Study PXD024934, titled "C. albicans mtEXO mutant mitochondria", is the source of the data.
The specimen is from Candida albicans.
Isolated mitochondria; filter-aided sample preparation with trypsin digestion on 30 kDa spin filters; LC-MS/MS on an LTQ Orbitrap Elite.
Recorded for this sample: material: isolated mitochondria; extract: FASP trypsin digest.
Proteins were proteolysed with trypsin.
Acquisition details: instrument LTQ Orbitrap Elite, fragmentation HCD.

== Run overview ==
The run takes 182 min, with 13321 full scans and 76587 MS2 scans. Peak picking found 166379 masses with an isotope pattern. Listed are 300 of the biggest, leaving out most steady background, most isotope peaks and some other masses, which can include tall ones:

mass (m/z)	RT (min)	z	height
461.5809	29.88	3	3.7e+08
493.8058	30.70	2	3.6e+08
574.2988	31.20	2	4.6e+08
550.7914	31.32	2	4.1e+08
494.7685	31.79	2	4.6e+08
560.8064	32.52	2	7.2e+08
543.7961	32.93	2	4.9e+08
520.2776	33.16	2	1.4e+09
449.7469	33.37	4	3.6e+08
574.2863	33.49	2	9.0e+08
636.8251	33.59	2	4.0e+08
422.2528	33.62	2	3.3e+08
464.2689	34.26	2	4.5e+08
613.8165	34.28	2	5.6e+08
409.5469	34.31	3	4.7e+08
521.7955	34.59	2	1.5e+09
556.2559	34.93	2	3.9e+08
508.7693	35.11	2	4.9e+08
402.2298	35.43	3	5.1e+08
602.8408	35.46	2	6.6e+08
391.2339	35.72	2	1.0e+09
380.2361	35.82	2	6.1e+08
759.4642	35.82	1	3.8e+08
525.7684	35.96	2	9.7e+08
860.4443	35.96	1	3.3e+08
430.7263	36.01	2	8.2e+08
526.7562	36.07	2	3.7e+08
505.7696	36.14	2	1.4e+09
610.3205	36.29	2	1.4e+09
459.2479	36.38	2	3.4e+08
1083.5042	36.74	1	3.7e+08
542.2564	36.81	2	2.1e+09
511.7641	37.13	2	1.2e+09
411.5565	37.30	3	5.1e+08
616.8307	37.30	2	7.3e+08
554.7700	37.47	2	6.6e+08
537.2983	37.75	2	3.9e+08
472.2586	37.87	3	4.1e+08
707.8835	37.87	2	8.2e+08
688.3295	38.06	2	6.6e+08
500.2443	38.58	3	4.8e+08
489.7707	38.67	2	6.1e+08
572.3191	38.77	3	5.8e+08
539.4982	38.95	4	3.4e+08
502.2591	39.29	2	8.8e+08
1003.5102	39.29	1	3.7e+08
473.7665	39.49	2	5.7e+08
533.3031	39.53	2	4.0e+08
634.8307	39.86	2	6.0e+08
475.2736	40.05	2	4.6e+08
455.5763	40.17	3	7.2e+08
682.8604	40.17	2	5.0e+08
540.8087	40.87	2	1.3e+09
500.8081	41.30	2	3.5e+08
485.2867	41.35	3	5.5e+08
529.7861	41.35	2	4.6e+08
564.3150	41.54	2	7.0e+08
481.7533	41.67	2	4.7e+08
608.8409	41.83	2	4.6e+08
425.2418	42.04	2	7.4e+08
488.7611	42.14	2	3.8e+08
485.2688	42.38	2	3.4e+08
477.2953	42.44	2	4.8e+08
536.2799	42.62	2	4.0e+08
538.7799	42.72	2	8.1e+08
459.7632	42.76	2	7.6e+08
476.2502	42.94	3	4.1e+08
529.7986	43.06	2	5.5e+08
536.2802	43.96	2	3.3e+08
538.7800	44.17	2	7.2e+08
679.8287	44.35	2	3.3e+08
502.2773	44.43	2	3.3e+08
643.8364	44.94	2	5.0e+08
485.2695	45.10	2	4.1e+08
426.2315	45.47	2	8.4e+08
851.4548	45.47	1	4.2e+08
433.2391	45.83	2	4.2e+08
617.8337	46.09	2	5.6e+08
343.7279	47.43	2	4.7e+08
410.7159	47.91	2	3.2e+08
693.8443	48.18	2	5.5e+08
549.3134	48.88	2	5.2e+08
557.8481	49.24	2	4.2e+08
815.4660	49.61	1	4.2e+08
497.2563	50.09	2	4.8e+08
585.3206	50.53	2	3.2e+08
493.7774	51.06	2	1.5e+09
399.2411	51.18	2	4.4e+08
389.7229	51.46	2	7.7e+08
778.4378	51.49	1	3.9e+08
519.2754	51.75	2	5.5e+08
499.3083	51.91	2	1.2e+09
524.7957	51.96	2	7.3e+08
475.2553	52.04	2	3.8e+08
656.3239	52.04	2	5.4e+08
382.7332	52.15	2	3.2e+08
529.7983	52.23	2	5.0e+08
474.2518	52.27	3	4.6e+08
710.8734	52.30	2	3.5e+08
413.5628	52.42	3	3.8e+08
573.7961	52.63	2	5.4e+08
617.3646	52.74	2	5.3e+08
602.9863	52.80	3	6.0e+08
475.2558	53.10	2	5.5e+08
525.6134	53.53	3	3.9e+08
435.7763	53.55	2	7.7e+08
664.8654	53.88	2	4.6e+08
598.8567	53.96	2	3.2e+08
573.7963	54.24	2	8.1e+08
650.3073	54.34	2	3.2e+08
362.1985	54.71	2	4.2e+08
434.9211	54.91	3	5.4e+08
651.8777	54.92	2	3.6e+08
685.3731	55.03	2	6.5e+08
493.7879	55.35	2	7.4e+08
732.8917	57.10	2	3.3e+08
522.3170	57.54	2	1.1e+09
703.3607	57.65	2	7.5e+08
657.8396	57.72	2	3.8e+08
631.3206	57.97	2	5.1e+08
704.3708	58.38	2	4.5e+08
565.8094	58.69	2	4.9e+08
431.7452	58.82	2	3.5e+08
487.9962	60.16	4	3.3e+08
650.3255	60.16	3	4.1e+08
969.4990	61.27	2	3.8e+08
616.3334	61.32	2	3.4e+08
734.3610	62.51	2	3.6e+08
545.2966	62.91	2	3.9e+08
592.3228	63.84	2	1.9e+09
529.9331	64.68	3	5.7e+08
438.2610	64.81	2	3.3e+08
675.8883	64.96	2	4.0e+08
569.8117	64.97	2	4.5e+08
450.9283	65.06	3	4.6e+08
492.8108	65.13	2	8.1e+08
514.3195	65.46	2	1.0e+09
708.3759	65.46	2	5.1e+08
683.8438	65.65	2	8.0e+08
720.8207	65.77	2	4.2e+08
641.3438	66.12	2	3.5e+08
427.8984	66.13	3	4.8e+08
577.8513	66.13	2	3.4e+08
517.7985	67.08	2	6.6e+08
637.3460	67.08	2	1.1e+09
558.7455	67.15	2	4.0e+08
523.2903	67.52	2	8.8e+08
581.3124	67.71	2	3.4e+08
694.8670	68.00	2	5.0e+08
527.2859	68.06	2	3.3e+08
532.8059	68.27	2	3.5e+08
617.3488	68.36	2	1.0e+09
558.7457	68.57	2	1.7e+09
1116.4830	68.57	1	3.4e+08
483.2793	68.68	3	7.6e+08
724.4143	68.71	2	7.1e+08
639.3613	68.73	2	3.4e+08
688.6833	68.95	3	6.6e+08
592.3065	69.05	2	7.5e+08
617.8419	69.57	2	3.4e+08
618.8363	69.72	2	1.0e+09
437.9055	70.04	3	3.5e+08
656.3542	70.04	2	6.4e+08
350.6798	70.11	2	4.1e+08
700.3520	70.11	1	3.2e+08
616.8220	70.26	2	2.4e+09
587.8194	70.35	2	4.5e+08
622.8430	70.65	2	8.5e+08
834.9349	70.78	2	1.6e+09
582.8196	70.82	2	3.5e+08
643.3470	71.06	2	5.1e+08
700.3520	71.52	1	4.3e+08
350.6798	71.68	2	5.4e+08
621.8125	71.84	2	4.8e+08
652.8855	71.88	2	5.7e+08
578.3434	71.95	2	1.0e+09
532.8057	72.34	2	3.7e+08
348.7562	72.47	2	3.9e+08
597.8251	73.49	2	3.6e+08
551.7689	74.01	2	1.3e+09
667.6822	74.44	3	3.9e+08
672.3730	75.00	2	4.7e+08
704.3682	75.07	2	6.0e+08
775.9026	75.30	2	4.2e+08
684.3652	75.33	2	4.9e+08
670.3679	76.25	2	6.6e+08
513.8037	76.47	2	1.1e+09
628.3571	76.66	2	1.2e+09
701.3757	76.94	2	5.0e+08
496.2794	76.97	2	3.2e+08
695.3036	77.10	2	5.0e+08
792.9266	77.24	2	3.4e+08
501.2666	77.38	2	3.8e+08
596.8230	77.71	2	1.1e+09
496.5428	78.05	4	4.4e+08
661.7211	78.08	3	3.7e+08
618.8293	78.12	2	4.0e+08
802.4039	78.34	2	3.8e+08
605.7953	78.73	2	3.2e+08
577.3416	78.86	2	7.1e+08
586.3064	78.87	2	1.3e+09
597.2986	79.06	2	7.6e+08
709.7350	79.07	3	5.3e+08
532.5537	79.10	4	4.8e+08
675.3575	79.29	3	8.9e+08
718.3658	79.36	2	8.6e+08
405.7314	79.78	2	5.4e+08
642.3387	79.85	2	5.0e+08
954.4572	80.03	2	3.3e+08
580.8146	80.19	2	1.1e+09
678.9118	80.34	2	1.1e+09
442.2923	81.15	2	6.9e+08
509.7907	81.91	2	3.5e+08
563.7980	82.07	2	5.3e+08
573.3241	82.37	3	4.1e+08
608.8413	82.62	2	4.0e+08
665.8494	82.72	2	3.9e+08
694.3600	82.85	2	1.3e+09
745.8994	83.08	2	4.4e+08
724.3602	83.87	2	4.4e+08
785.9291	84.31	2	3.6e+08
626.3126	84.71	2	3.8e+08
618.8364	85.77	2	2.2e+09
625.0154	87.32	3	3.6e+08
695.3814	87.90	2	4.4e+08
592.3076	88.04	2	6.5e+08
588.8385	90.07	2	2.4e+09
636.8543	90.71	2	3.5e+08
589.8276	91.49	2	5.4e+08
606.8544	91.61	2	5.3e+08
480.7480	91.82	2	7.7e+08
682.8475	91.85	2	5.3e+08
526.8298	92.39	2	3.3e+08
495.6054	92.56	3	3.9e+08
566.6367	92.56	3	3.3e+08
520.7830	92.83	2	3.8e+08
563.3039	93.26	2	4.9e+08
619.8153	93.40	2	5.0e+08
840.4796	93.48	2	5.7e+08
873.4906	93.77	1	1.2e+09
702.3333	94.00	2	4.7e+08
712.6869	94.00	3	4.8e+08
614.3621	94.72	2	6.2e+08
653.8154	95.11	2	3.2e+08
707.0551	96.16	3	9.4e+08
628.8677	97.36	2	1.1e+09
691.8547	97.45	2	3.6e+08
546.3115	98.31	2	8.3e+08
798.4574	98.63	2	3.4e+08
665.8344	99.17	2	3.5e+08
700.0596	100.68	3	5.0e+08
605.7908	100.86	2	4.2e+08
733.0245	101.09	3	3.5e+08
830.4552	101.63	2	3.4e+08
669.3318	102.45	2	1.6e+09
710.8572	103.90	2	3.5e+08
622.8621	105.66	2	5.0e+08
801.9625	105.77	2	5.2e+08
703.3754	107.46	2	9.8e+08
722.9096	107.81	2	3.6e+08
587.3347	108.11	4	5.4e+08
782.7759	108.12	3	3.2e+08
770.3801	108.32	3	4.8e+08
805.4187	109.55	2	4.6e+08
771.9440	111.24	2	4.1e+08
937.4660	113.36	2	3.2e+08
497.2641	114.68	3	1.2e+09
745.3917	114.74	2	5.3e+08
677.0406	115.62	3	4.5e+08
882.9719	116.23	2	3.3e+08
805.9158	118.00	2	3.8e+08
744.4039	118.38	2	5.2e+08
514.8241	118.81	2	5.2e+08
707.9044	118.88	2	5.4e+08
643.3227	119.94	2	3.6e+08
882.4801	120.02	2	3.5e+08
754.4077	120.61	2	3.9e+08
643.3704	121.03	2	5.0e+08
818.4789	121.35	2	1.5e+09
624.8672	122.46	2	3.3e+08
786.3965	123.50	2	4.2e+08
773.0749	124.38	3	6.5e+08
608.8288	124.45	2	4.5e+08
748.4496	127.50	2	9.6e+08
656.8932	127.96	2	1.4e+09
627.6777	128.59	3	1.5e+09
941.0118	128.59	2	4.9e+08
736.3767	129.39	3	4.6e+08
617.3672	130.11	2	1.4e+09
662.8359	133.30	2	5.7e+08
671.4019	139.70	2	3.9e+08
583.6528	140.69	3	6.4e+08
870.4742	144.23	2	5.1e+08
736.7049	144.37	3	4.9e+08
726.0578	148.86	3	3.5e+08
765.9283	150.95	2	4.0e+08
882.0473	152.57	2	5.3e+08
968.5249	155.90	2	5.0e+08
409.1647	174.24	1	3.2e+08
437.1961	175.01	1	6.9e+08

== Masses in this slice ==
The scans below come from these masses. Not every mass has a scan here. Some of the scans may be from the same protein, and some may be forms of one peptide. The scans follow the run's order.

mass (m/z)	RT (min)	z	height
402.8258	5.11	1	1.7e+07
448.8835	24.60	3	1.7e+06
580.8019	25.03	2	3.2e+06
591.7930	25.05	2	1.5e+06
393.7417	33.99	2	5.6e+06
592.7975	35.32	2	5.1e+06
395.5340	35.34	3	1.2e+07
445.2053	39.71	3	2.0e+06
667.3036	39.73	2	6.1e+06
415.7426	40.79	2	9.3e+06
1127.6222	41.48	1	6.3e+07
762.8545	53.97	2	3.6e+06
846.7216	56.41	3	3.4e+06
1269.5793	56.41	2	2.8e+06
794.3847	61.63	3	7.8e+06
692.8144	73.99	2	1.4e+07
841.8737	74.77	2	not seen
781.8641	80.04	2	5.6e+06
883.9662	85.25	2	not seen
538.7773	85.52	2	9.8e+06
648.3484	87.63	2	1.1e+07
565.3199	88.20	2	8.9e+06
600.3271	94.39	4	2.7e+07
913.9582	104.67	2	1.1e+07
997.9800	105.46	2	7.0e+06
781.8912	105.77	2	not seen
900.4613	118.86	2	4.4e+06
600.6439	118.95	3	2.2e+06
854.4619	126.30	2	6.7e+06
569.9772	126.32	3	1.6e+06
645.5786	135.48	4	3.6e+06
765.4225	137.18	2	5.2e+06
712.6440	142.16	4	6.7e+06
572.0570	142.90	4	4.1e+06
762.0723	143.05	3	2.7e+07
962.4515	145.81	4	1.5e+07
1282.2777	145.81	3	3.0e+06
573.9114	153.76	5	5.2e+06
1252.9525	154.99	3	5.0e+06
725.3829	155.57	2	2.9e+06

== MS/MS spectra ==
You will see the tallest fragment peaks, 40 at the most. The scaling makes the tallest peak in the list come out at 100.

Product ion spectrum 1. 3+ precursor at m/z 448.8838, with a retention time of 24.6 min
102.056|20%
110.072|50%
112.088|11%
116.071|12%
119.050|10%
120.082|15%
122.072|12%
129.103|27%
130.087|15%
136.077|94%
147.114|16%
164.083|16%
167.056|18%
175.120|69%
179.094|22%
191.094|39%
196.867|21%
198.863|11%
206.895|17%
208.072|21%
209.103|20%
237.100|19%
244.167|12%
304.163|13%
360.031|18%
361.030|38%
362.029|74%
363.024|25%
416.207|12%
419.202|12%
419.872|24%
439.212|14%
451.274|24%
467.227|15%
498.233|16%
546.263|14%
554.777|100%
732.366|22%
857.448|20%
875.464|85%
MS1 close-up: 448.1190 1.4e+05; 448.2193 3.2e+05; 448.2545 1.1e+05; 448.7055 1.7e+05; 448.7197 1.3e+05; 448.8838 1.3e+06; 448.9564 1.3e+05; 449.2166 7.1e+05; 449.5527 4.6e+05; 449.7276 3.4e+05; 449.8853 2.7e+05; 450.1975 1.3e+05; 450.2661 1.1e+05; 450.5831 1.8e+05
Interpretation: none found

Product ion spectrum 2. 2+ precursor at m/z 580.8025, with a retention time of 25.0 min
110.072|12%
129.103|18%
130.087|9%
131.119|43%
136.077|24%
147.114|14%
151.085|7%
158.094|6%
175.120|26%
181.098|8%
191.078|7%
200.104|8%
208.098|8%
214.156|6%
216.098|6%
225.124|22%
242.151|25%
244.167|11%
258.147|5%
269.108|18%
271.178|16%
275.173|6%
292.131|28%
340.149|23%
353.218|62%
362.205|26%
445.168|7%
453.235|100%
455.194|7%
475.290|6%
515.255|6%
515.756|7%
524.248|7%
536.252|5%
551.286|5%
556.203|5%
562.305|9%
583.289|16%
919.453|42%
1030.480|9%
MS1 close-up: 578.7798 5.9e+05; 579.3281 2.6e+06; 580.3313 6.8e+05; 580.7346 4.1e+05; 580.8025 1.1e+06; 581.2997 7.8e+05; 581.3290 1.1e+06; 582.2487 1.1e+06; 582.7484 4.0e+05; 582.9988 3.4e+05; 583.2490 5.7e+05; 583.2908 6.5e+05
Interpretation: LQSNNELSQK
Est. probability: 0.99
Explained peaks: 129.10 -> y1-H2O, 130.09 -> y1-NH3, 147.11 -> y1, 214.16 -> a2, 225.12 -> b2-NH3, 242.15 -> b2, 258.15 -> y2-NH3, 275.17 -> y2, 362.21 -> y3, 445.17 -> SNNE internal, 475.29 -> y4, 515.26 -> y9-H2O^2+, 515.76 -> y9-H2O^2+ iso1, 919.45 -> y8, 1030.48 -> y9-NH3

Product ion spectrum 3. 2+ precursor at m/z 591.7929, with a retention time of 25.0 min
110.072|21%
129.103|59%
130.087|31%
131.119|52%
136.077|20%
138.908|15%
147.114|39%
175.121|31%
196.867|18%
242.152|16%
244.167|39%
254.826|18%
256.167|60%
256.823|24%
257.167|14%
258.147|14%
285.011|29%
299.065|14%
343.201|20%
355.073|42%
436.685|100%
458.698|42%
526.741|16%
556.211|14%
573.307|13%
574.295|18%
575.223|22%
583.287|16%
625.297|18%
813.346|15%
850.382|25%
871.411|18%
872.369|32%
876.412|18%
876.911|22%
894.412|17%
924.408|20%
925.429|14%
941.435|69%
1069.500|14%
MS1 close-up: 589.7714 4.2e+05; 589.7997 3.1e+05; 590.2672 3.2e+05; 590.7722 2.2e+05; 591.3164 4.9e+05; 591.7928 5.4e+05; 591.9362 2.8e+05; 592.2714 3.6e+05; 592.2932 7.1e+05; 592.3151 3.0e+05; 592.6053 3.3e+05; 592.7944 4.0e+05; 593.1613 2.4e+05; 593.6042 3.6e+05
Interpretation: LQSNNELSQK + a sodium ion in place of a proton (+21.982 Da) (site open)
Est. probability: 0.40
Close rivals: something else 0.60
Explained peaks: 129.10 -> y1-H2O, 130.09 -> y1-NH3, 147.11 -> y1, 242.15 -> b2, 258.15 -> y2-NH3, 526.74 -> y9-NH3^2+, 583.29 -> parent-NH3^2+, 924.41 -> y8-NH3, 941.44 -> y8, 1069.50 -> y9

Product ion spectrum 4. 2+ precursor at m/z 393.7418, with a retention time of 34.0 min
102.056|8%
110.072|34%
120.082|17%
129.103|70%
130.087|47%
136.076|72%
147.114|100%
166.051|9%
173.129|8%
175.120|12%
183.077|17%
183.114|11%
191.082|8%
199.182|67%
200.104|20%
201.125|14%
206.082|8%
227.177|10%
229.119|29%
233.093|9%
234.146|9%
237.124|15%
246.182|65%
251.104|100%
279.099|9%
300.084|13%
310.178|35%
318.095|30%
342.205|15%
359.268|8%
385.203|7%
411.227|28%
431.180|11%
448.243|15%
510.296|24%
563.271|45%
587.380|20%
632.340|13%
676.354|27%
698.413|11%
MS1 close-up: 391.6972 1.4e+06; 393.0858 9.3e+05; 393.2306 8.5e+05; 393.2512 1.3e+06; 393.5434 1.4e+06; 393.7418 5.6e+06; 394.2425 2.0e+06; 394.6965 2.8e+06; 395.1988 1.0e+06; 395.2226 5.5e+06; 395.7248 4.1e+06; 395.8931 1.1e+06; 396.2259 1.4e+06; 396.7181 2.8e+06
Interpretation: AQVEIVK
Est. probability: 0.98
Explained peaks: 102.06 -> imm(E), 129.10 -> y1-H2O, 130.09 -> y1-NH3, 147.11 -> y1, 183.08 -> b2-NH3, 200.10 -> b2, 246.18 -> y2, 342.21 -> VEI internal, 359.27 -> y3, 587.38 -> y5, 698.41 -> y6-NH3

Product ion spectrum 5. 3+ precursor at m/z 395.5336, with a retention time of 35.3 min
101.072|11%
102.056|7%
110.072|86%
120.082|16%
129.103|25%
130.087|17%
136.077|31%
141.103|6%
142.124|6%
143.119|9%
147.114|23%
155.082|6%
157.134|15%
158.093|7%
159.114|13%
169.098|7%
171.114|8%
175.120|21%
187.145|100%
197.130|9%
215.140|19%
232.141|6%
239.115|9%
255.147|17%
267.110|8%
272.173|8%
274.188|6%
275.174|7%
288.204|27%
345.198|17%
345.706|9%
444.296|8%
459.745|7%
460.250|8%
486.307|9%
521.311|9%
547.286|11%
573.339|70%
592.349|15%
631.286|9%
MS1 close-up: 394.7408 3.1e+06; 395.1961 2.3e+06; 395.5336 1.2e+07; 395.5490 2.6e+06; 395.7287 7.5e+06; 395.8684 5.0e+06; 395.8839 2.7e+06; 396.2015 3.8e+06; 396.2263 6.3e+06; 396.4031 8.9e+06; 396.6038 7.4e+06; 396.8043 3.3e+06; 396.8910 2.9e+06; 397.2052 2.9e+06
Interpretation: HEPDRFDLR
Est. probability: 0.90
Explained peaks: 102.06 -> imm(E), 110.07 -> imm(H), 120.08 -> imm(F), 158.09 -> y1-NH3, 175.12 -> y1, 239.12 -> a2, 267.11 -> b2, 288.20 -> y2, 459.75 -> y7^2+, 460.25 -> y7^2+ iso1, 631.29 -> PDRFD internal

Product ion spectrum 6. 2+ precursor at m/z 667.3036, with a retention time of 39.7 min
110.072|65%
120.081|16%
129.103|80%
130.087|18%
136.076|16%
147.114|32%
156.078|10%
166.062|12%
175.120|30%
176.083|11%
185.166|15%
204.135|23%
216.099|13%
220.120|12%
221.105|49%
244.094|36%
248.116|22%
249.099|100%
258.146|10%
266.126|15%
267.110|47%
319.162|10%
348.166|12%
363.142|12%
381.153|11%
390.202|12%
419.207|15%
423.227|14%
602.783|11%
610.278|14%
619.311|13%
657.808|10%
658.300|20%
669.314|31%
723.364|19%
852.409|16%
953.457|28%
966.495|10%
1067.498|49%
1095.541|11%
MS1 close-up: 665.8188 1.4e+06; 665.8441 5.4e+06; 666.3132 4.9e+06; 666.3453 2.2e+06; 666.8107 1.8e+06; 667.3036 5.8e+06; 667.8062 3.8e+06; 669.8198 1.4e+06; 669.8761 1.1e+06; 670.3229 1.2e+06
Interpretation: EHNTELC[Carbamidomethyl]FQR
Est. probability: 0.99
Explained peaks: 110.07 -> imm(H), 120.08 -> imm(F), 175.12 -> y1, 216.10 -> NT internal, 249.10 -> b2-H2O, 267.11 -> b2, 363.14 -> b3-H2O, 381.15 -> b3, 602.78 -> y9^2+, 610.28 -> y4, 658.30 -> parent-H2O^2+, 723.36 -> y5, 852.41 -> y6, 953.46 -> y7, 1067.50 -> y8
Probably mixed in: QHVAYLSAAADGK, 2+, precursor 665.84. Ions: 147.11 -> y1, 204.14 -> y2, 266.13 -> b2, 319.16 -> y3, 390.20 -> y4, 619.31 -> y7, 966.50 -> y10

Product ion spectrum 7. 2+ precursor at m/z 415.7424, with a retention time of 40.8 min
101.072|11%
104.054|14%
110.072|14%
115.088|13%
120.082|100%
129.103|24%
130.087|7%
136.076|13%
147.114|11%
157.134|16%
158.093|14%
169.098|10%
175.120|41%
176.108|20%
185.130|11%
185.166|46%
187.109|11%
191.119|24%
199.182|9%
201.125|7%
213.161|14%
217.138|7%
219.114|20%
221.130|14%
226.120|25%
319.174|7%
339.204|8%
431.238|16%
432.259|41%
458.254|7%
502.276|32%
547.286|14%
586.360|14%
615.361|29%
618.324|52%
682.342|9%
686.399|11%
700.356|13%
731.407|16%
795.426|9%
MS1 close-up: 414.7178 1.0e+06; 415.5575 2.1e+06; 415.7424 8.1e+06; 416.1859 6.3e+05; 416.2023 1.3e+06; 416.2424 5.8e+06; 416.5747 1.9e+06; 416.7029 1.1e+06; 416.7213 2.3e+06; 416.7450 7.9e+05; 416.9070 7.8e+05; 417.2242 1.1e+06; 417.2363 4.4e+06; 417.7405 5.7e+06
Interpretation: VLADLGSR
Est. probability: 0.99
Explained peaks: 158.09 -> y1-NH3, 175.12 -> y1, 185.17 -> a2, 213.16 -> b2, 319.17 -> y3, 432.26 -> y4, 547.29 -> y5, 618.32 -> y6, 731.41 -> y7

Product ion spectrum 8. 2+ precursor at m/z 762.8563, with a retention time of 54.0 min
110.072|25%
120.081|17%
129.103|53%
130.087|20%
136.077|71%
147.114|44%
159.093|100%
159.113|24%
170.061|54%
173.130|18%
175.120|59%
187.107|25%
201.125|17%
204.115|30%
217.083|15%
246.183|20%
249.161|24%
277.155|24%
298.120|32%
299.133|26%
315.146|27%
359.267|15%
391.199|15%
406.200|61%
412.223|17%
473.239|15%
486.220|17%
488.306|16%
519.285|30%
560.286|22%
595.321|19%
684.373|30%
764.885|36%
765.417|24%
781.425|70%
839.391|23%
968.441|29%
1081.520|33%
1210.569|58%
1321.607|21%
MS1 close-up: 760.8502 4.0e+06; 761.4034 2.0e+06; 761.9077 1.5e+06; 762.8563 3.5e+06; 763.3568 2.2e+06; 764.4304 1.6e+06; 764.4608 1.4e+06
Interpretation: WQELEEDYKER
Est. probability: 0.99
Explained peaks: 136.08 -> imm(Y), 159.09 -> imm(W), 175.12 -> y1, 298.12 -> b2-NH3, 315.15 -> b2, 595.32 -> y4, 839.39 -> y6, 968.44 -> y7, 1081.52 -> y8, 1210.57 -> y9, 1321.61 -> y10-NH3

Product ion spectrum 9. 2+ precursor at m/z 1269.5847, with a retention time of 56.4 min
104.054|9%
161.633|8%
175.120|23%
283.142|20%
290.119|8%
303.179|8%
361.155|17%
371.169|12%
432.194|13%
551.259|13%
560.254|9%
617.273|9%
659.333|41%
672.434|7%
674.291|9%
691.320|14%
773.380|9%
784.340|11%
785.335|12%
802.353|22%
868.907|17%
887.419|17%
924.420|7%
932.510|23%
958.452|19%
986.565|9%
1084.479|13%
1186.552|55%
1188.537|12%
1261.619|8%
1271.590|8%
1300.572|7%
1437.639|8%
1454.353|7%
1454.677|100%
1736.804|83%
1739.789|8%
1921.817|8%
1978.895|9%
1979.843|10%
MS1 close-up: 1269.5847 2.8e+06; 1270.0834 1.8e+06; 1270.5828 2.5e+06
Interpretation: SAMAAQGGQPGQPGNPMANNPQMQR
Est. probability: 0.99
Explained peaks: 104.05 -> imm(M), 175.12 -> y1, 283.14 -> GQP internal, 290.12 -> b3, 303.18 -> y2, 361.16 -> b4, 371.17 -> QGGQ internal, 432.19 -> b5, 551.26 -> PGQPGN internal, 560.25 -> b6, 617.27 -> b7, 659.33 -> y5, 674.29 -> b8, 773.38 -> y6, 784.34 -> b9-H2O, 785.34 -> b9-NH3, 802.35 -> b9, 868.91 -> y16^2+, 887.42 -> y7, 924.42 -> y17-NH3^2+, 958.45 -> y8, 1084.48 -> b12, 1186.55 -> y10, 1437.64 -> y13-NH3, 1454.68 -> y13, 1736.80 -> y16, 1978.90 -> y19

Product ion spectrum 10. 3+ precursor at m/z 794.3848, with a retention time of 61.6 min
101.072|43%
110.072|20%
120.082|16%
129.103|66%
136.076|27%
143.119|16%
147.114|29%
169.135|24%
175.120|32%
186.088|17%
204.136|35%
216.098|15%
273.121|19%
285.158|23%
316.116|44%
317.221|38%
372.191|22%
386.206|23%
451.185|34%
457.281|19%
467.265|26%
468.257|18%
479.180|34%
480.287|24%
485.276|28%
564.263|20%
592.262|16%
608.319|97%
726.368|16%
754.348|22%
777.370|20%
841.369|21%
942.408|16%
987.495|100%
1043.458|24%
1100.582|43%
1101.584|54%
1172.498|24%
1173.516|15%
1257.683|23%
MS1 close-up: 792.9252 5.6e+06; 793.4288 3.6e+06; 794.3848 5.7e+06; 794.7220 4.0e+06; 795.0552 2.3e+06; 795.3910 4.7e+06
Interpretation: VADKNELKDPVETTSFDTEDK
Est. probability: 0.90
Explained peaks: 120.08 -> imm(F), 129.10 -> y1-H2O, 143.12 -> a2, 147.11 -> y1, 841.37 -> y7, 942.41 -> y8, 1043.46 -> y9, 1172.50 -> y10
Probably mixed in: LSQGVLPYNEHLSK, 2+, precursor 792.93. Ions: 386.21 -> b4, 485.28 -> b5, 987.50 -> y8, 1100.58 -> y9

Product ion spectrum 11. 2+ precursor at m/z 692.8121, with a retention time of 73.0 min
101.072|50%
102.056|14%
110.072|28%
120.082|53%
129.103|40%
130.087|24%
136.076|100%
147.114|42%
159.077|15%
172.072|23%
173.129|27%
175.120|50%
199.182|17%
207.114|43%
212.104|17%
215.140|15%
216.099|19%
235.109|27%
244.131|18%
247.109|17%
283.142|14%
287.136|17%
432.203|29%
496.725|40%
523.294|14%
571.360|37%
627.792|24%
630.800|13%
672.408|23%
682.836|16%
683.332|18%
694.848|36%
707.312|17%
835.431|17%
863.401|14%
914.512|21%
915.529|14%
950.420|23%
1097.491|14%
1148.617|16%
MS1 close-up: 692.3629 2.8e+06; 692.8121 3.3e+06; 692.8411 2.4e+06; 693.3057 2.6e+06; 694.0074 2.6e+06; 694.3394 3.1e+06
Interpretation: GNEYYDGYLYK
Est. probability: 0.55
Close rivals: something else 0.45
Explained peaks: 102.06 -> imm(E), 129.10 -> y1-H2O, 130.09 -> y1-NH3, 136.08 -> imm(Y), 147.11 -> y1, 172.07 -> b2

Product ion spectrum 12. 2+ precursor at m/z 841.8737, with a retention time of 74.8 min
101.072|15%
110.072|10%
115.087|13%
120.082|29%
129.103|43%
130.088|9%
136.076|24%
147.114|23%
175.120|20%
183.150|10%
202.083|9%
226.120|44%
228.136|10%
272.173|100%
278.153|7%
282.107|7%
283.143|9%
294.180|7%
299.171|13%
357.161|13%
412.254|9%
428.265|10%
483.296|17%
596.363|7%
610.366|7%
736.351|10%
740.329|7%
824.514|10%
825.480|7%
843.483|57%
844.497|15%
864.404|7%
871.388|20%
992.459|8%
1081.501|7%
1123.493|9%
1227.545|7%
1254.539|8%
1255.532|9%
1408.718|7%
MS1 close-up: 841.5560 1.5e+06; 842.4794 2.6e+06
Interpretation: SNPQMMQQAQQMMK as its M+2 isotope
Est. probability: 0.95
Close rivals: SN[Deamidated]PQMMQQAQQMMK as its M+1 isotope 0.05
A deamidated peptide is hard to tell from a heavier isotope of the unmodified one.
Explained peaks, assuming the first: 101.07 -> imm(Q), 129.10 -> y1-H2O, 130.09 -> y1-NH3, 147.11 -> y1, 202.08 -> b2, 278.15 -> y2, 282.11 -> b3-NH3, 736.35 -> y6, 740.33 -> y12^2+, 864.40 -> y7, 992.46 -> y8, 1123.49 -> y9, 1254.54 -> y10, 1255.53 -> b11-NH3

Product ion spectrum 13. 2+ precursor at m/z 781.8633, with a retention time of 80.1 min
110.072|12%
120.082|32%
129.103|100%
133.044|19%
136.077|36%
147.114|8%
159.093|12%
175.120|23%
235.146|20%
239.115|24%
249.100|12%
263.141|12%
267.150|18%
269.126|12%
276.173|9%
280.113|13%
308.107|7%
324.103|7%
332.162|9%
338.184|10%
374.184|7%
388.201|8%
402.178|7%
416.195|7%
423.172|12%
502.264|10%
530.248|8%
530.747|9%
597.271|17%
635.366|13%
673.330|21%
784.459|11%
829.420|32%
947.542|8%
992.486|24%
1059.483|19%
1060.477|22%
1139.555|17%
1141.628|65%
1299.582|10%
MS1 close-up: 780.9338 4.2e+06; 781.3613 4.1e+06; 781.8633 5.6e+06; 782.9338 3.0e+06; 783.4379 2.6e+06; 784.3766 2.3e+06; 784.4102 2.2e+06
Interpretation: VYC[Carbamidomethyl]FYGVGNPTER as its M+1 isotope
Est. probability: 0.99
Explained peaks: 120.08 -> imm(F), 133.04 -> imm(C(cam)), 136.08 -> imm(Y), 175.12 -> y1, 235.15 -> a2, 263.14 -> b2, 269.13 -> GNP internal, 423.17 -> b3, 502.26 -> y4, 673.33 -> y6, 829.42 -> y8, 992.49 -> y9, 1139.56 -> y10, 1299.58 -> y11

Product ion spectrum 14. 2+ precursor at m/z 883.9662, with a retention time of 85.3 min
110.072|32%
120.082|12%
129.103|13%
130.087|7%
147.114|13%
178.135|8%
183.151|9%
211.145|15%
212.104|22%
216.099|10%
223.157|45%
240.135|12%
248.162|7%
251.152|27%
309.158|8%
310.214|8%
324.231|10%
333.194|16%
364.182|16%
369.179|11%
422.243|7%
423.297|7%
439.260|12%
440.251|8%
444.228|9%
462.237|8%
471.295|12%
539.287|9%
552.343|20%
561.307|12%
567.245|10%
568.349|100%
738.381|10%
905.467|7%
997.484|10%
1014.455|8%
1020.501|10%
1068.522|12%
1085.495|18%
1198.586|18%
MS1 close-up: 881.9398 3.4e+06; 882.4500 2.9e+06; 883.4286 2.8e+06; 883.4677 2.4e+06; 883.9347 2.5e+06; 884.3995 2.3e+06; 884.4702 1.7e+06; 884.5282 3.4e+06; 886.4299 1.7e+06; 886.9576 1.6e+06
Interpretation: HIMLDTTTGLDPPNIK as its M+1 isotope
Est. probability: 0.90
Explained peaks: 110.07 -> imm(H), 129.10 -> y1-H2O, 130.09 -> y1-NH3, 147.11 -> y1, 212.10 -> PN internal, 223.16 -> a2, 251.15 -> b2, 309.16 -> PPN internal, 364.18 -> b3-H2O, 422.24 -> PPNI internal, 471.30 -> y4, 568.35 -> y5, 1198.59 -> b11

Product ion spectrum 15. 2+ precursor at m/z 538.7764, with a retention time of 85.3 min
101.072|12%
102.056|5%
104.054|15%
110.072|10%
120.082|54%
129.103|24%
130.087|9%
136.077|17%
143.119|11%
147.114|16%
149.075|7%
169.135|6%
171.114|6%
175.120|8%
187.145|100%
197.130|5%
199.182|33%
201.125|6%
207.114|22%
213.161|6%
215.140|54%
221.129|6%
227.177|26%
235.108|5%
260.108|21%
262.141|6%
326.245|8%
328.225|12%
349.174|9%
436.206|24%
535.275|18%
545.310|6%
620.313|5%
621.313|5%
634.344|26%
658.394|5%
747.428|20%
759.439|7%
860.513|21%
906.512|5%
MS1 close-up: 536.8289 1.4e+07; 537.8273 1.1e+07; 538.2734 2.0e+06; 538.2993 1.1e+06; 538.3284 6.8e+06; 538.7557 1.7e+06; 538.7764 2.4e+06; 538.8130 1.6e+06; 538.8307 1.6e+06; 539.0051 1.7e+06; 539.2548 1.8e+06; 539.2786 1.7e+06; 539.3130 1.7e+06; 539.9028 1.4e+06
Interpretation: SFGSFIQYK
Est. probability: 0.90
Explained peaks: 101.07 -> imm(Q), 120.08 -> imm(F), 129.10 -> y1-H2O, 130.09 -> y1-NH3, 136.08 -> imm(Y), 147.11 -> y1, 207.11 -> a2, 235.11 -> b2, 621.31 -> b6-H2O

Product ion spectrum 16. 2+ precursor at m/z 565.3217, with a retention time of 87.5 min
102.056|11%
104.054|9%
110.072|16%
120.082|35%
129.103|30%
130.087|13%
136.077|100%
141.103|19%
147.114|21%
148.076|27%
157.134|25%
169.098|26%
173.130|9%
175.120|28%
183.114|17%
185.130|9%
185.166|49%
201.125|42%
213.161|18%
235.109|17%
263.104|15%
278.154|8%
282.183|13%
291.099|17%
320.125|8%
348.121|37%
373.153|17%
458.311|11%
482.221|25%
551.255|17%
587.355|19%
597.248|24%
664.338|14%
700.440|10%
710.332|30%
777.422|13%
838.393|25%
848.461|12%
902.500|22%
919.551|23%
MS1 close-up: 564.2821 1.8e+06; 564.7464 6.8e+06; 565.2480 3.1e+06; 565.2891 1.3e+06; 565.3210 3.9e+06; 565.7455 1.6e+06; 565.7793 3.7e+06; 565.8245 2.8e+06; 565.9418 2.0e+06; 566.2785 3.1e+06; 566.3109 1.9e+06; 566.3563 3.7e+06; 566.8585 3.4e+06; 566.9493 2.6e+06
Interpretation: AIPALISGEMK
Est. probability: 0.99
Explained peaks: 102.06 -> imm(E), 104.05 -> imm(M), 129.10 -> y1-H2O, 130.09 -> y1-NH3, 147.11 -> y1, 157.13 -> a2, 185.13 -> b2, 278.15 -> y2, 282.18 -> b3, 551.26 -> y5, 664.34 -> y6, 777.42 -> y7, 848.46 -> y8

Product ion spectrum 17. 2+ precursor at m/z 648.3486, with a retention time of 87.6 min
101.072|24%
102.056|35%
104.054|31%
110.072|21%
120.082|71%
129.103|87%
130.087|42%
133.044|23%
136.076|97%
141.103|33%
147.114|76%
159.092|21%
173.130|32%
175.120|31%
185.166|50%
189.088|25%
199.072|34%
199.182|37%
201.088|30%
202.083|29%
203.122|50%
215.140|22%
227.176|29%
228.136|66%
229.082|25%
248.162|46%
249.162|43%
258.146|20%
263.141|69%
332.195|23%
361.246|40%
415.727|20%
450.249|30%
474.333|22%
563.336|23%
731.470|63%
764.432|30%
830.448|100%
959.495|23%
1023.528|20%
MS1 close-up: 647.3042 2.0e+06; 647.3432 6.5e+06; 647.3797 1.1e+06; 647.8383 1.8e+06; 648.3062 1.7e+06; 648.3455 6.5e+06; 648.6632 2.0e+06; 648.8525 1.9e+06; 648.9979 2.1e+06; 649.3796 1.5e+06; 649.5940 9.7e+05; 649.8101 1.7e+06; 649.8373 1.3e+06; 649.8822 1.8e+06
Interpretation: ESSNFGSIILTK
Est. probability: 0.90
Explained peaks: 102.06 -> a1, 120.08 -> imm(F), 129.10 -> y1-H2O, 130.09 -> y1-NH3, 147.11 -> y1, 189.09 -> a2, 199.07 -> b2-H2O, 248.16 -> y2, 258.15 -> GSI internal, 361.25 -> y3, 474.33 -> y4, 731.47 -> y7

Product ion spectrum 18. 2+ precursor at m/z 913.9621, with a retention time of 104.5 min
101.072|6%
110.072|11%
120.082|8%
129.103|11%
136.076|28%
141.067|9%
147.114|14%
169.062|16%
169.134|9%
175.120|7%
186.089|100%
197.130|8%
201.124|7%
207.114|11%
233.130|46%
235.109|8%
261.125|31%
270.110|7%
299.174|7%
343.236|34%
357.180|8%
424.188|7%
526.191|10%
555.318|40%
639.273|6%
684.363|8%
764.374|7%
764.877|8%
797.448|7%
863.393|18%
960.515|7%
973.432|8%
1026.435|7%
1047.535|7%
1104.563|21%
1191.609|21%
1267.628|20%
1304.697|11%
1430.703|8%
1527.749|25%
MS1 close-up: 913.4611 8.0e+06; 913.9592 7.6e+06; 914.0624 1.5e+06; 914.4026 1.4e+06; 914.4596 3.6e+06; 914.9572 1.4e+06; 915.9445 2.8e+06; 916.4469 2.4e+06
Interpretation: ANIPYYGSYLEPDPVK as its M+1 isotope
Est. probability: 0.99
Explained peaks: 129.10 -> y1-H2O, 136.08 -> imm(Y), 147.11 -> y1, 169.06 -> b2-NH3, 169.13 -> PV-CO internal, 186.09 -> b2, 197.13 -> PV internal, 233.13 -> PY-CO internal, 261.13 -> PY internal, 299.17 -> b3, 343.24 -> y3, 424.19 -> PYY internal, 555.32 -> y5, 684.36 -> y6, 764.37 -> y13^2+, 764.88 -> y13^2+ iso1, 797.45 -> y7, 960.52 -> y8, 1047.54 -> y9, 1104.56 -> y10, 1267.63 -> y11, 1430.70 -> y12, 1527.75 -> y13

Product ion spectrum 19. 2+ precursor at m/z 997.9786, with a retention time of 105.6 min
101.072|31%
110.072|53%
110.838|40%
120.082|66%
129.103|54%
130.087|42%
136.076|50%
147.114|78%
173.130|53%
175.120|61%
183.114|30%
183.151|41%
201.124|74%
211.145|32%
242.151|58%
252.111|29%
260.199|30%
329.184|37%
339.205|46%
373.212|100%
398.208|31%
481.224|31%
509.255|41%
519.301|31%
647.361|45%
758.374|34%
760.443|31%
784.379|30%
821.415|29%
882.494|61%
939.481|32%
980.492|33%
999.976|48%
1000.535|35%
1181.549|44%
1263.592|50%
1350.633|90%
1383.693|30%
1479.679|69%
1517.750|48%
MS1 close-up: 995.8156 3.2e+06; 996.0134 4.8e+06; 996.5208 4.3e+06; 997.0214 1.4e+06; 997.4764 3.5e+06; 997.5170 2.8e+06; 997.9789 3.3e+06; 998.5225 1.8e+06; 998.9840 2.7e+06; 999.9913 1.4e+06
Interpretation: GALSSVESGSDDEIQQMIK as its M+1 isotope
Est. probability: 0.99
Explained peaks: 101.07 -> a2, 129.10 -> y1-H2O, 130.09 -> y1-NH3, 147.11 -> y1, 242.15 -> b3, 260.20 -> y2, 329.18 -> b4, 398.21 -> b5-H2O, 519.30 -> y4, 647.36 -> y5, 760.44 -> y6, 1263.59 -> y11, 1350.63 -> y12, 1479.68 -> y13

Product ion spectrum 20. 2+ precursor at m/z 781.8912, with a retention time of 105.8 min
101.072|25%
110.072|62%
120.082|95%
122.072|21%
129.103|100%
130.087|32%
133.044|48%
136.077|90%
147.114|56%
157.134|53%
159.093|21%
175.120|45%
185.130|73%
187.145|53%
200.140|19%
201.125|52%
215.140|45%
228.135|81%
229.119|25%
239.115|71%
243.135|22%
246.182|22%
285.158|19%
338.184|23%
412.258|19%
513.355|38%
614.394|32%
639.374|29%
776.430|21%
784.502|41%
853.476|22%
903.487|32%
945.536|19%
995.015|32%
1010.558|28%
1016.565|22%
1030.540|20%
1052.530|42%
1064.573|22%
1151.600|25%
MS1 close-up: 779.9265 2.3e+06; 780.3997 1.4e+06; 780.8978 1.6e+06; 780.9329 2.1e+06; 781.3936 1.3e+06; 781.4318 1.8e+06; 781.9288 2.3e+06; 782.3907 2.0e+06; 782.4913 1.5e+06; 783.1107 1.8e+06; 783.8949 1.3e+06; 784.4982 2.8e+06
Interpretation: DIC[Carbamidomethyl]SALLESDVNVK
Est. probability: 0.90
Explained peaks: 129.10 -> y1-H2O, 130.09 -> y1-NH3, 133.04 -> imm(C(cam)), 147.11 -> y1, 201.13 -> a2, 229.12 -> b2, 246.18 -> y2, 903.49 -> y8, 1016.57 -> y9

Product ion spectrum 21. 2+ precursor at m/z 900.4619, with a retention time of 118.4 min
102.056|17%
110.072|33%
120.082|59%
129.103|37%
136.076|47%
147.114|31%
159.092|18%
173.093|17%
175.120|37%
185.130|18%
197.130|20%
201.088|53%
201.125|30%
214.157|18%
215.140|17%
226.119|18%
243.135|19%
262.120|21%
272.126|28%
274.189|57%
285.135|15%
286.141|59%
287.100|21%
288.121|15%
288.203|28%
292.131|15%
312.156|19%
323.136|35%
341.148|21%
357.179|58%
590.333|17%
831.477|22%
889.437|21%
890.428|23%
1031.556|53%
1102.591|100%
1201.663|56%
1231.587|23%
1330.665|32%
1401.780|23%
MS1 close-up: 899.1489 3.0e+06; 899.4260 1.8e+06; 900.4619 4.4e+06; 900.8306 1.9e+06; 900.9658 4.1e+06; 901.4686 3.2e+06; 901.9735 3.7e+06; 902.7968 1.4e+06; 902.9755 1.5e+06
Interpretation: GDLAIVDNLSENGLDVR
Est. probability: 0.90
Explained peaks: 102.06 -> imm(E), 175.12 -> y1, 274.19 -> y2, 286.14 -> b3, 357.18 -> b4, 889.44 -> y8, 1231.59 -> y11, 1330.67 -> y12

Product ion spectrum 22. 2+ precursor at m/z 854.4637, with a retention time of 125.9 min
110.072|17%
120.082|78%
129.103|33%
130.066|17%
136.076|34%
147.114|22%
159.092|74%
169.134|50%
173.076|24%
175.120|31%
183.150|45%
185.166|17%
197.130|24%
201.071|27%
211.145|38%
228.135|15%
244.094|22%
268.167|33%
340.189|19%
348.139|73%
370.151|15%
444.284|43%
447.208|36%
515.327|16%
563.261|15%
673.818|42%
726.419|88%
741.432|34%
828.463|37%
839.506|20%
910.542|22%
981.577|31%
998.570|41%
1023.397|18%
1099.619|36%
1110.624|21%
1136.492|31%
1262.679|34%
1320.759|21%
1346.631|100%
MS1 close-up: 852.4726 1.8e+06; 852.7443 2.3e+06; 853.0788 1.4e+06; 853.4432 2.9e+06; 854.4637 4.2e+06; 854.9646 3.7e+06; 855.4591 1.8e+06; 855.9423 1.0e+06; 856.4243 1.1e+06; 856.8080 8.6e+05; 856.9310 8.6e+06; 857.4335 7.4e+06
Interpretation: WSNPLEAALPNAPSLK
Est. probability: 0.99
Explained peaks: 129.10 -> y1-H2O, 147.11 -> y1, 159.09 -> imm(W), 340.19 -> PLE internal, 370.15 -> b3-H2O, 444.28 -> y4, 515.33 -> y5, 726.42 -> y7, 839.51 -> y8, 910.54 -> y9, 981.58 -> y10, 1110.62 -> y11, 1320.76 -> y13

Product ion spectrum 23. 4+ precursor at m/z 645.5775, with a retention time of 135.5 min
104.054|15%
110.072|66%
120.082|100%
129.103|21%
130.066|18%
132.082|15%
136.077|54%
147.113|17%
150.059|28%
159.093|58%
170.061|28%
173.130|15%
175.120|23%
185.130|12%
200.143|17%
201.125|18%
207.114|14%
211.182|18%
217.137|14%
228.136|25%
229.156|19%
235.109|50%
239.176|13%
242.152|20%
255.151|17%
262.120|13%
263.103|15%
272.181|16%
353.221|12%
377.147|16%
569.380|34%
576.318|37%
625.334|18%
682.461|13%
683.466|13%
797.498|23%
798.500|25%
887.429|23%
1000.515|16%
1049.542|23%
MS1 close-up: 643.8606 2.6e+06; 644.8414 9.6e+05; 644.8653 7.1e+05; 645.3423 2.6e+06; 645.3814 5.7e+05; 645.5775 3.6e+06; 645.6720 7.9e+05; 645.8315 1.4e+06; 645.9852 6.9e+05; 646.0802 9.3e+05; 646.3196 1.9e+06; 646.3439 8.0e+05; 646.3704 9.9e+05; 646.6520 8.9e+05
Interpretation: WLESFTHTQIPTHLFDISYSR as its M+1 isotope
Est. probability: 0.60
Close rivals: something else 0.40
Explained peaks: 110.07 -> imm(H), 120.08 -> imm(F), 136.08 -> imm(Y), 159.09 -> imm(W), 175.12 -> y1, 272.18 -> a2, 625.33 -> y5, 887.43 -> y7, 1000.52 -> y8

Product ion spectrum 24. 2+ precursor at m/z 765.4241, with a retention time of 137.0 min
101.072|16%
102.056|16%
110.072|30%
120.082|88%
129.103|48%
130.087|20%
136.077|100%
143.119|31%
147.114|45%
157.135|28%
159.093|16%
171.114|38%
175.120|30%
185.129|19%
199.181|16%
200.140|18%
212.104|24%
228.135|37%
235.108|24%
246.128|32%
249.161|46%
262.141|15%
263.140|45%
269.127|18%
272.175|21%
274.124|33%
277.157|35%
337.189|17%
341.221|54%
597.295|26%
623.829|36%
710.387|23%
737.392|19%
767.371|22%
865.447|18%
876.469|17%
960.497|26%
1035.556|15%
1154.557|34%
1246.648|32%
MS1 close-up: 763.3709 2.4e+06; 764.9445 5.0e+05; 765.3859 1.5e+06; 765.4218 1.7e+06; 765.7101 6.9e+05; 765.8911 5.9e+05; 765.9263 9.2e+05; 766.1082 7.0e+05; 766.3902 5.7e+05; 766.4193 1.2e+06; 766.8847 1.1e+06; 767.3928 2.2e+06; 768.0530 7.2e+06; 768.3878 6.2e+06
Interpretation: GLLPNGIQSFLQDK
Est. probability: 0.99
Explained peaks: 101.07 -> imm(Q), 120.08 -> imm(F), 129.10 -> y1-H2O, 130.09 -> y1-NH3, 143.12 -> a2, 147.11 -> y1, 171.11 -> b2, 262.14 -> y2, 269.13 -> PNG internal, 623.83 -> y11^2+, 737.39 -> y6, 865.45 -> y7, 1035.56 -> y9, 1246.65 -> y11

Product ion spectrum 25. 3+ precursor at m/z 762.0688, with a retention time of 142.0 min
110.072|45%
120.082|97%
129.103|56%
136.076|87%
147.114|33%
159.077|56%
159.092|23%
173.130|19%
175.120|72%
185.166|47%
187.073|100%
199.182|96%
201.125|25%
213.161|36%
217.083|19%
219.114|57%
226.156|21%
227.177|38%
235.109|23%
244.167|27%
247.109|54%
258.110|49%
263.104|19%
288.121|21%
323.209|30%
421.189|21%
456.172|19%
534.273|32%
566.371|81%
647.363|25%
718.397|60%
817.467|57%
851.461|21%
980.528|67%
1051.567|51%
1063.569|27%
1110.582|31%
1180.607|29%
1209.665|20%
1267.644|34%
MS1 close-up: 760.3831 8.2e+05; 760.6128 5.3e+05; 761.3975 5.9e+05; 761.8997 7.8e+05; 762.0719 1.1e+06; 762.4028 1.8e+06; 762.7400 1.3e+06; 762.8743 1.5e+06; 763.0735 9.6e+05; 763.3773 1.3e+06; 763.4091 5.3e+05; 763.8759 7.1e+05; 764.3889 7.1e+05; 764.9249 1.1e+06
Interpretation: IIFDELC[Carbamidomethyl]ALVDSNVEPPKPK
Est. probability: 0.90
Explained peaks: 120.08 -> imm(F), 129.10 -> y1-H2O, 147.11 -> y1, 199.18 -> a2, 226.16 -> y2-H2O, 227.18 -> b2, 244.17 -> y2, 323.21 -> PPK internal, 566.37 -> y5, 1110.58 -> y10, 1209.67 -> y11
Probably mixed in: DAASEAYVAILMDR, 2+, precursor 762.87. Ions: 175.12 -> y1, 187.07 -> b2, 258.11 -> b3, 421.19 -> y3, 534.27 -> y4, 647.36 -> y5, 718.40 -> y6, 817.47 -> y7, 980.53 -> y8, 1051.57 -> y9, 1180.61 -> y10, 1267.64 -> y11

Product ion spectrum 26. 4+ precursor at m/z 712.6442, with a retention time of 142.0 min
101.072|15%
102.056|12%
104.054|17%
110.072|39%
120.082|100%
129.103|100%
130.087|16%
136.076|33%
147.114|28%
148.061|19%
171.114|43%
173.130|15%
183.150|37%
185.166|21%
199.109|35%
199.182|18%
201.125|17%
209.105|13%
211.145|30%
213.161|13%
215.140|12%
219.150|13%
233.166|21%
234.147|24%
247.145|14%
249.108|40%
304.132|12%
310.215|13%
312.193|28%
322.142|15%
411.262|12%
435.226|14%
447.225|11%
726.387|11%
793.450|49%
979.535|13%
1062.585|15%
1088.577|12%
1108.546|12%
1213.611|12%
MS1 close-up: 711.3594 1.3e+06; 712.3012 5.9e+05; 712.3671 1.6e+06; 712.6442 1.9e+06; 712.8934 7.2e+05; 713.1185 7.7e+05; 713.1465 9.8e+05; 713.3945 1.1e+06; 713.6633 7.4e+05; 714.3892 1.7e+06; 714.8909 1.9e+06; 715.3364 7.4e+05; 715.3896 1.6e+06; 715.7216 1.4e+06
Interpretation: TPIVFIGTGEHVGDLEIFKPTTFISK as its M+1 isotope
Est. probability: 0.90
Explained peaks: 102.06 -> imm(E), 110.07 -> imm(H), 120.08 -> imm(F), 129.10 -> y1-H2O, 130.09 -> y1-NH3, 147.11 -> y1, 171.11 -> a2, 199.11 -> b2, 234.15 -> y2, 310.22 -> PIV internal, 312.19 -> b3, 411.26 -> b4, 447.23 -> PTTF internal, 793.45 -> y7, 1088.58 -> y20^2+

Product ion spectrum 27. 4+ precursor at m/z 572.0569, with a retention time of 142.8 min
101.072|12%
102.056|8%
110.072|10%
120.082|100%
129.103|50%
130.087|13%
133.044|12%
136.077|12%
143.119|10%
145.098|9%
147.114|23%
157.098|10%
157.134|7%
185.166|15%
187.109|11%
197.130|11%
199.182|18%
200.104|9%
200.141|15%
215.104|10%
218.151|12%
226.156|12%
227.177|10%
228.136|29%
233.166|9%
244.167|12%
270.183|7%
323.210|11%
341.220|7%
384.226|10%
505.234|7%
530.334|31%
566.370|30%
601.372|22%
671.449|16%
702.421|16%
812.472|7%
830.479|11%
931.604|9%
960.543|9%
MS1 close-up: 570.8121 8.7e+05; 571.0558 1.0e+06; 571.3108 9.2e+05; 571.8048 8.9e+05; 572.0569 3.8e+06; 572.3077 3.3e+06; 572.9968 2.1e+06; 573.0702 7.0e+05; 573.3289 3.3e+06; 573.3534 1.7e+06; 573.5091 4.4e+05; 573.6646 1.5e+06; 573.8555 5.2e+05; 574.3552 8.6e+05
Interpretation: IIFDELC[Carbamidomethyl]ALVDSNVEPPKPK as its M+1 isotope
Est. probability: 0.60
Close rivals: something else 0.40
Explained peaks: 102.06 -> imm(E), 120.08 -> imm(F), 129.10 -> y1-H2O, 130.09 -> y1-NH3, 133.04 -> imm(C(cam)), 147.11 -> y1, 199.18 -> a2, 226.16 -> y2-H2O, 227.18 -> b2, 244.17 -> y2, 323.21 -> PPK internal, 566.37 -> y5

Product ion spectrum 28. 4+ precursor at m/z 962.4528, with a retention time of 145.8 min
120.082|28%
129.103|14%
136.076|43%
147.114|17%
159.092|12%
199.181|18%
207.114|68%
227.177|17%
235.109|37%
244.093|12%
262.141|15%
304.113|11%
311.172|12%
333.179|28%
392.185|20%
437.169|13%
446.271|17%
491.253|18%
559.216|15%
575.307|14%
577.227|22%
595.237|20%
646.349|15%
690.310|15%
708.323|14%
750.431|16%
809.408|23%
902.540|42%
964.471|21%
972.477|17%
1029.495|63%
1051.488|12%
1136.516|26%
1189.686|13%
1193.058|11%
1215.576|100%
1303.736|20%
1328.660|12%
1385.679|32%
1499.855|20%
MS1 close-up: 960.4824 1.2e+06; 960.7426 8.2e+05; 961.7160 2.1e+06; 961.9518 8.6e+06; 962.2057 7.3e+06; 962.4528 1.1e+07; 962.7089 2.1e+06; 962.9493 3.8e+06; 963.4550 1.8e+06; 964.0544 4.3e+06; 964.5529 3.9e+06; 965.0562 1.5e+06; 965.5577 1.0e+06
Interpretation: LDYVIDADSPDGVVLGDGDGTVSLLTHTMC[Carbamidomethyl]HEWQK as its M+3 isotope
Est. probability: 0.60
Close rivals: something else 0.40
Explained peaks: 129.10 -> y1-H2O, 136.08 -> imm(Y), 147.11 -> y1, 159.09 -> imm(W), 392.19 -> b3, 491.25 -> b4, 964.47 -> y16^2+, 1136.52 -> y20^2+, 1193.06 -> y21^2+

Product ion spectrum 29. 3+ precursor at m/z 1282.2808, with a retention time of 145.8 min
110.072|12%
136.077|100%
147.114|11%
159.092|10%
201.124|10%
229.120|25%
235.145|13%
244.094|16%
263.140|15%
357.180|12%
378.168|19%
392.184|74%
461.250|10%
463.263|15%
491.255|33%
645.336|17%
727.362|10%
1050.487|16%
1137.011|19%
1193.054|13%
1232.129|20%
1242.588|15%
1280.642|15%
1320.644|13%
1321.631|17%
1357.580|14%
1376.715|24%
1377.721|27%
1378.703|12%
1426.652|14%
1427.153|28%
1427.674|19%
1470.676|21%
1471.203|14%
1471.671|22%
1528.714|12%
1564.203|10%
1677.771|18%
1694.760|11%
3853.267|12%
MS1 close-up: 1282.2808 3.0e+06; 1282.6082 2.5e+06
Interpretation: LDYVIDADSPDGVVLGDGDGTVSLLTHTMC[Carbamidomethyl]HEWQK as its M+1 isotope
Est. probability: 0.90
Explained peaks: 110.07 -> imm(H), 136.08 -> imm(Y), 147.11 -> y1, 159.09 -> imm(W), 201.12 -> a2, 229.12 -> b2, 235.15 -> YV-CO internal, 263.14 -> YV internal, 378.17 -> DYV internal, 392.18 -> b3, 461.25 -> y3, 491.26 -> b4, 727.36 -> y5, 1050.49 -> y18^2+, 1193.05 -> y21^2+, 1242.59 -> y22^2+, 1320.64 -> y24^2+, 1357.58 -> y10, 1426.65 -> y26^2+, 1427.15 -> y26^2+ iso1, 1470.68 -> y11, 1471.67 -> y11 iso1

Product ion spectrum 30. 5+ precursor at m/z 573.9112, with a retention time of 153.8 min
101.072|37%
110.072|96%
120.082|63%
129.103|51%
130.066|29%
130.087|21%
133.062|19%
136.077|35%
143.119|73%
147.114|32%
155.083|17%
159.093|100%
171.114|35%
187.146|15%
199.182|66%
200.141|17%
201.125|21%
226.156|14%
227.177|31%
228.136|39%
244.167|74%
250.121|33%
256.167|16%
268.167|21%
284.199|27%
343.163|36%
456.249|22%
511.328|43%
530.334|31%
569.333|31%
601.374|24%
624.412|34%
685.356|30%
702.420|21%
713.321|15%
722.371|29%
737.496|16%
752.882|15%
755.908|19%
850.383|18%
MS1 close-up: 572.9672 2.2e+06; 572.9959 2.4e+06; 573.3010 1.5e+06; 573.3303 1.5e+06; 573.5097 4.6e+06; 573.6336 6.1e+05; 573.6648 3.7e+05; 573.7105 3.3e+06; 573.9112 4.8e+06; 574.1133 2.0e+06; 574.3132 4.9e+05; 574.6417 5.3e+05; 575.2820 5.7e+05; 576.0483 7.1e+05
Interpretation: LLGIGDIQGLIEHVQSLNLHQDEGHK as its M+2 isotope
Est. probability: 0.90
Explained peaks: 101.07 -> imm(Q), 110.07 -> imm(H), 129.10 -> y1-H2O, 130.09 -> y1-NH3, 147.11 -> y1, 199.18 -> a2, 227.18 -> b2, 228.14 -> GIG internal, 284.20 -> b3, 343.16 -> GIGD internal, 569.33 -> b6, 685.36 -> y18^3+, 713.32 -> y6, 752.88 -> y13^2+, 850.38 -> y7

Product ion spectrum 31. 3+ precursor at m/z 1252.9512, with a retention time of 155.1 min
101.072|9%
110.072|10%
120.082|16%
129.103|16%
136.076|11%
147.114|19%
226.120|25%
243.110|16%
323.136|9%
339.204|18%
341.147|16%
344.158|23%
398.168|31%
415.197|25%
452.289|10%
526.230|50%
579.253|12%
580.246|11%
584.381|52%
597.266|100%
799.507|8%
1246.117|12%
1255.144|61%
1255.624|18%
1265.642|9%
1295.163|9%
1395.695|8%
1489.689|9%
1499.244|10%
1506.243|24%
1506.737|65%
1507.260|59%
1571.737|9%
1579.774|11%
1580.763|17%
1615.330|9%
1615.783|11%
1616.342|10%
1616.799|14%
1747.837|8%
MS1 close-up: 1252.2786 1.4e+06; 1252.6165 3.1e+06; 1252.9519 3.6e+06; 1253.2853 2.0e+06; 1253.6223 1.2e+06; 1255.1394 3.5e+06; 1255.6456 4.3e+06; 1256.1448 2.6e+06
Interpretation: no confident match

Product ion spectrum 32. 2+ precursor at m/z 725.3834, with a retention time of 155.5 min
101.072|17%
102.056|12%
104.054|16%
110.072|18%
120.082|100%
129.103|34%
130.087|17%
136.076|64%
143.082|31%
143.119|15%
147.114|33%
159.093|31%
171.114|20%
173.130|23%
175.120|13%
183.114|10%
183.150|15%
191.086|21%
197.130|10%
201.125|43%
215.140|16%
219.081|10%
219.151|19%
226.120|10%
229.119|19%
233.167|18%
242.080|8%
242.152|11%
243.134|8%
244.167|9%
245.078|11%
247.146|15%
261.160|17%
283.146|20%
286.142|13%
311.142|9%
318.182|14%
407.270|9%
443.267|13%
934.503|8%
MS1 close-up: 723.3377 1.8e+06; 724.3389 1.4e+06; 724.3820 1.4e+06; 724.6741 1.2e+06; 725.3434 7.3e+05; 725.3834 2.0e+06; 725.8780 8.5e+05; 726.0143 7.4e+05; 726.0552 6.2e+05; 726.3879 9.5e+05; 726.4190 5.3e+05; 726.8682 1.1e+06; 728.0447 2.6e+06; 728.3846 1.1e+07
Interpretation: unknown

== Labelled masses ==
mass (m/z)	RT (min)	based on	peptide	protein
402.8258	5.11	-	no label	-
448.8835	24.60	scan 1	no label	-
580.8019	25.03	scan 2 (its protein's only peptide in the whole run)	LQSNNELSQK	V-type ATPase assembly factor PKR1 (A0A1D8PSF9) (rests on one peptide)
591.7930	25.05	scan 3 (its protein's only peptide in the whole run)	LQSNNELSQK and a sodium ion in place of a proton (+21.982 Da), position not fixed by the fragments (only a guess)	V-type ATPase assembly factor PKR1 (A0A1D8PSF9), if the peptide is right (rests on one peptide)
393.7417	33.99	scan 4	AQVEIVK	LRO1
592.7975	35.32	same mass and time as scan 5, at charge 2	HEPDRFDLR	LRO1
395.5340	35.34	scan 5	HEPDRFDLR	LRO1
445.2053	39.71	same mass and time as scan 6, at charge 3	EHNTELC[Carbamidomethyl]FQR	Prokaryotic-type class I peptide chain release factors domain-containing protein (Q5A2B6)
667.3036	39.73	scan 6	EHNTELC[Carbamidomethyl]FQR	Prokaryotic-type class I peptide chain release factors domain-containing protein (Q5A2B6)
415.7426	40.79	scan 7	VLADLGSR	SRP54
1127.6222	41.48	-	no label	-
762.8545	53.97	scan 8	WQELEEDYKER	Prokaryotic-type class I peptide chain release factors domain-containing protein (Q5A2B6)
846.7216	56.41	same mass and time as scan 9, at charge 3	SAMAAQGGQPGQPGNPMANNPQMQR	SRP54
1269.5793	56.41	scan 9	SAMAAQGGQPGQPGNPMANNPQMQR	SRP54
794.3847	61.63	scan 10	VADKNELKDPVETTSFDTEDK	LRO1
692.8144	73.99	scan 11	GNEYYDGYLYK (uncertain)	SPT5, if the peptide is right
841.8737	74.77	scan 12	SNPQMMQQAQQMMK as its M+2 isotope	SRP54
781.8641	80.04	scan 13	VYC[Carbamidomethyl]FYGVGNPTER as its M+1 isotope	LRO1
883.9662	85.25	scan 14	HIMLDTTTGLDPPNIK as its M+1 isotope	LRO1
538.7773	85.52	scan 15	SFGSFIQYK	LRO1
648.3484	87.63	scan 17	ESSNFGSIILTK	SRP54
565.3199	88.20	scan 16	AIPALISGEMK	LRO1
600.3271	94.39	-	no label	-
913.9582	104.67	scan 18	ANIPYYGSYLEPDPVK as its M+1 isotope	SRP54
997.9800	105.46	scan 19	GALSSVESGSDDEIQQMIK as its M+1 isotope	SRP54
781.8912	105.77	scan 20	DIC[Carbamidomethyl]SALLESDVNVK	SRP54
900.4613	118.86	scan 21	GDLAIVDNLSENGLDVR	SPT5
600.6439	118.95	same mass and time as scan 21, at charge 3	GDLAIVDNLSENGLDVR	SPT5
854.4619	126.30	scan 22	WSNPLEAALPNAPSLK	LRO1
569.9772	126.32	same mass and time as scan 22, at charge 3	WSNPLEAALPNAPSLK	LRO1
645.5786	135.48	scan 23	WLESFTHTQIPTHLFDISYSR as its M+1 isotope (uncertain)	Prokaryotic-type class I peptide chain release factors domain-containing protein (Q5A2B6), if the peptide is right
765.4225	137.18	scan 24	GLLPNGIQSFLQDK	LRO1
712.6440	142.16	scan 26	TPIVFIGTGEHVGDLEIFKPTTFISK as its M+1 isotope	SRP54
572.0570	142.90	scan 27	IIFDELC[Carbamidomethyl]ALVDSNVEPPKPK as its M+1 isotope (uncertain)	SRP54, if the peptide is right
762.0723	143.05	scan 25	IIFDELC[Carbamidomethyl]ALVDSNVEPPKPK	SRP54
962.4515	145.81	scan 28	LDYVIDADSPDGVVLGDGDGTVSLLTHTMC[Carbamidomethyl]HEWQK as its M+3 isotope (uncertain)	LRO1, if the peptide is right
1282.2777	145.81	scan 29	LDYVIDADSPDGVVLGDGDGTVSLLTHTMC[Carbamidomethyl]HEWQK as its M+1 isotope	LRO1
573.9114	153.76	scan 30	LLGIGDIQGLIEHVQSLNLHQDEGHK as its M+2 isotope	SRP54
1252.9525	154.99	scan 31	no label	-
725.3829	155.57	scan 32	no label	-

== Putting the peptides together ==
- Scans 4, 5, 10, 13, 14, 15, 16, 22, 24 and 29: 10 peptides of Phospholipid:diacylglycerol acyltransferase (LRO1, A0A1D8PCB0). These scans cover residues 25-45, 158-171, 257-272, 335-341, 402-412, 483-491, 546-574, 587-621 and 641-649 of its 698 residues. Scan 28 may belong here too.
- Scans 6 and 8: 2 peptides of Prokaryotic-type class I peptide chain release factors domain-containing protein (CAALFM_C105400CA, Q5A2B6). These scans cover residues 134-143 and 166-176 of its 197 residues. Scan 23 may belong here too.
- Scans 7, 9, 12, 17, 18, 19, 20, 25, 26 and 30: 10 peptides of Signal recognition particle subunit SRP54 (SRP54, O42816). These scans cover residues 2-9, 12-44, 78-97, 172-187, 255-266, 285-336, 450-474 and 525-538 of its 556 residues. Scan 27 may belong here too.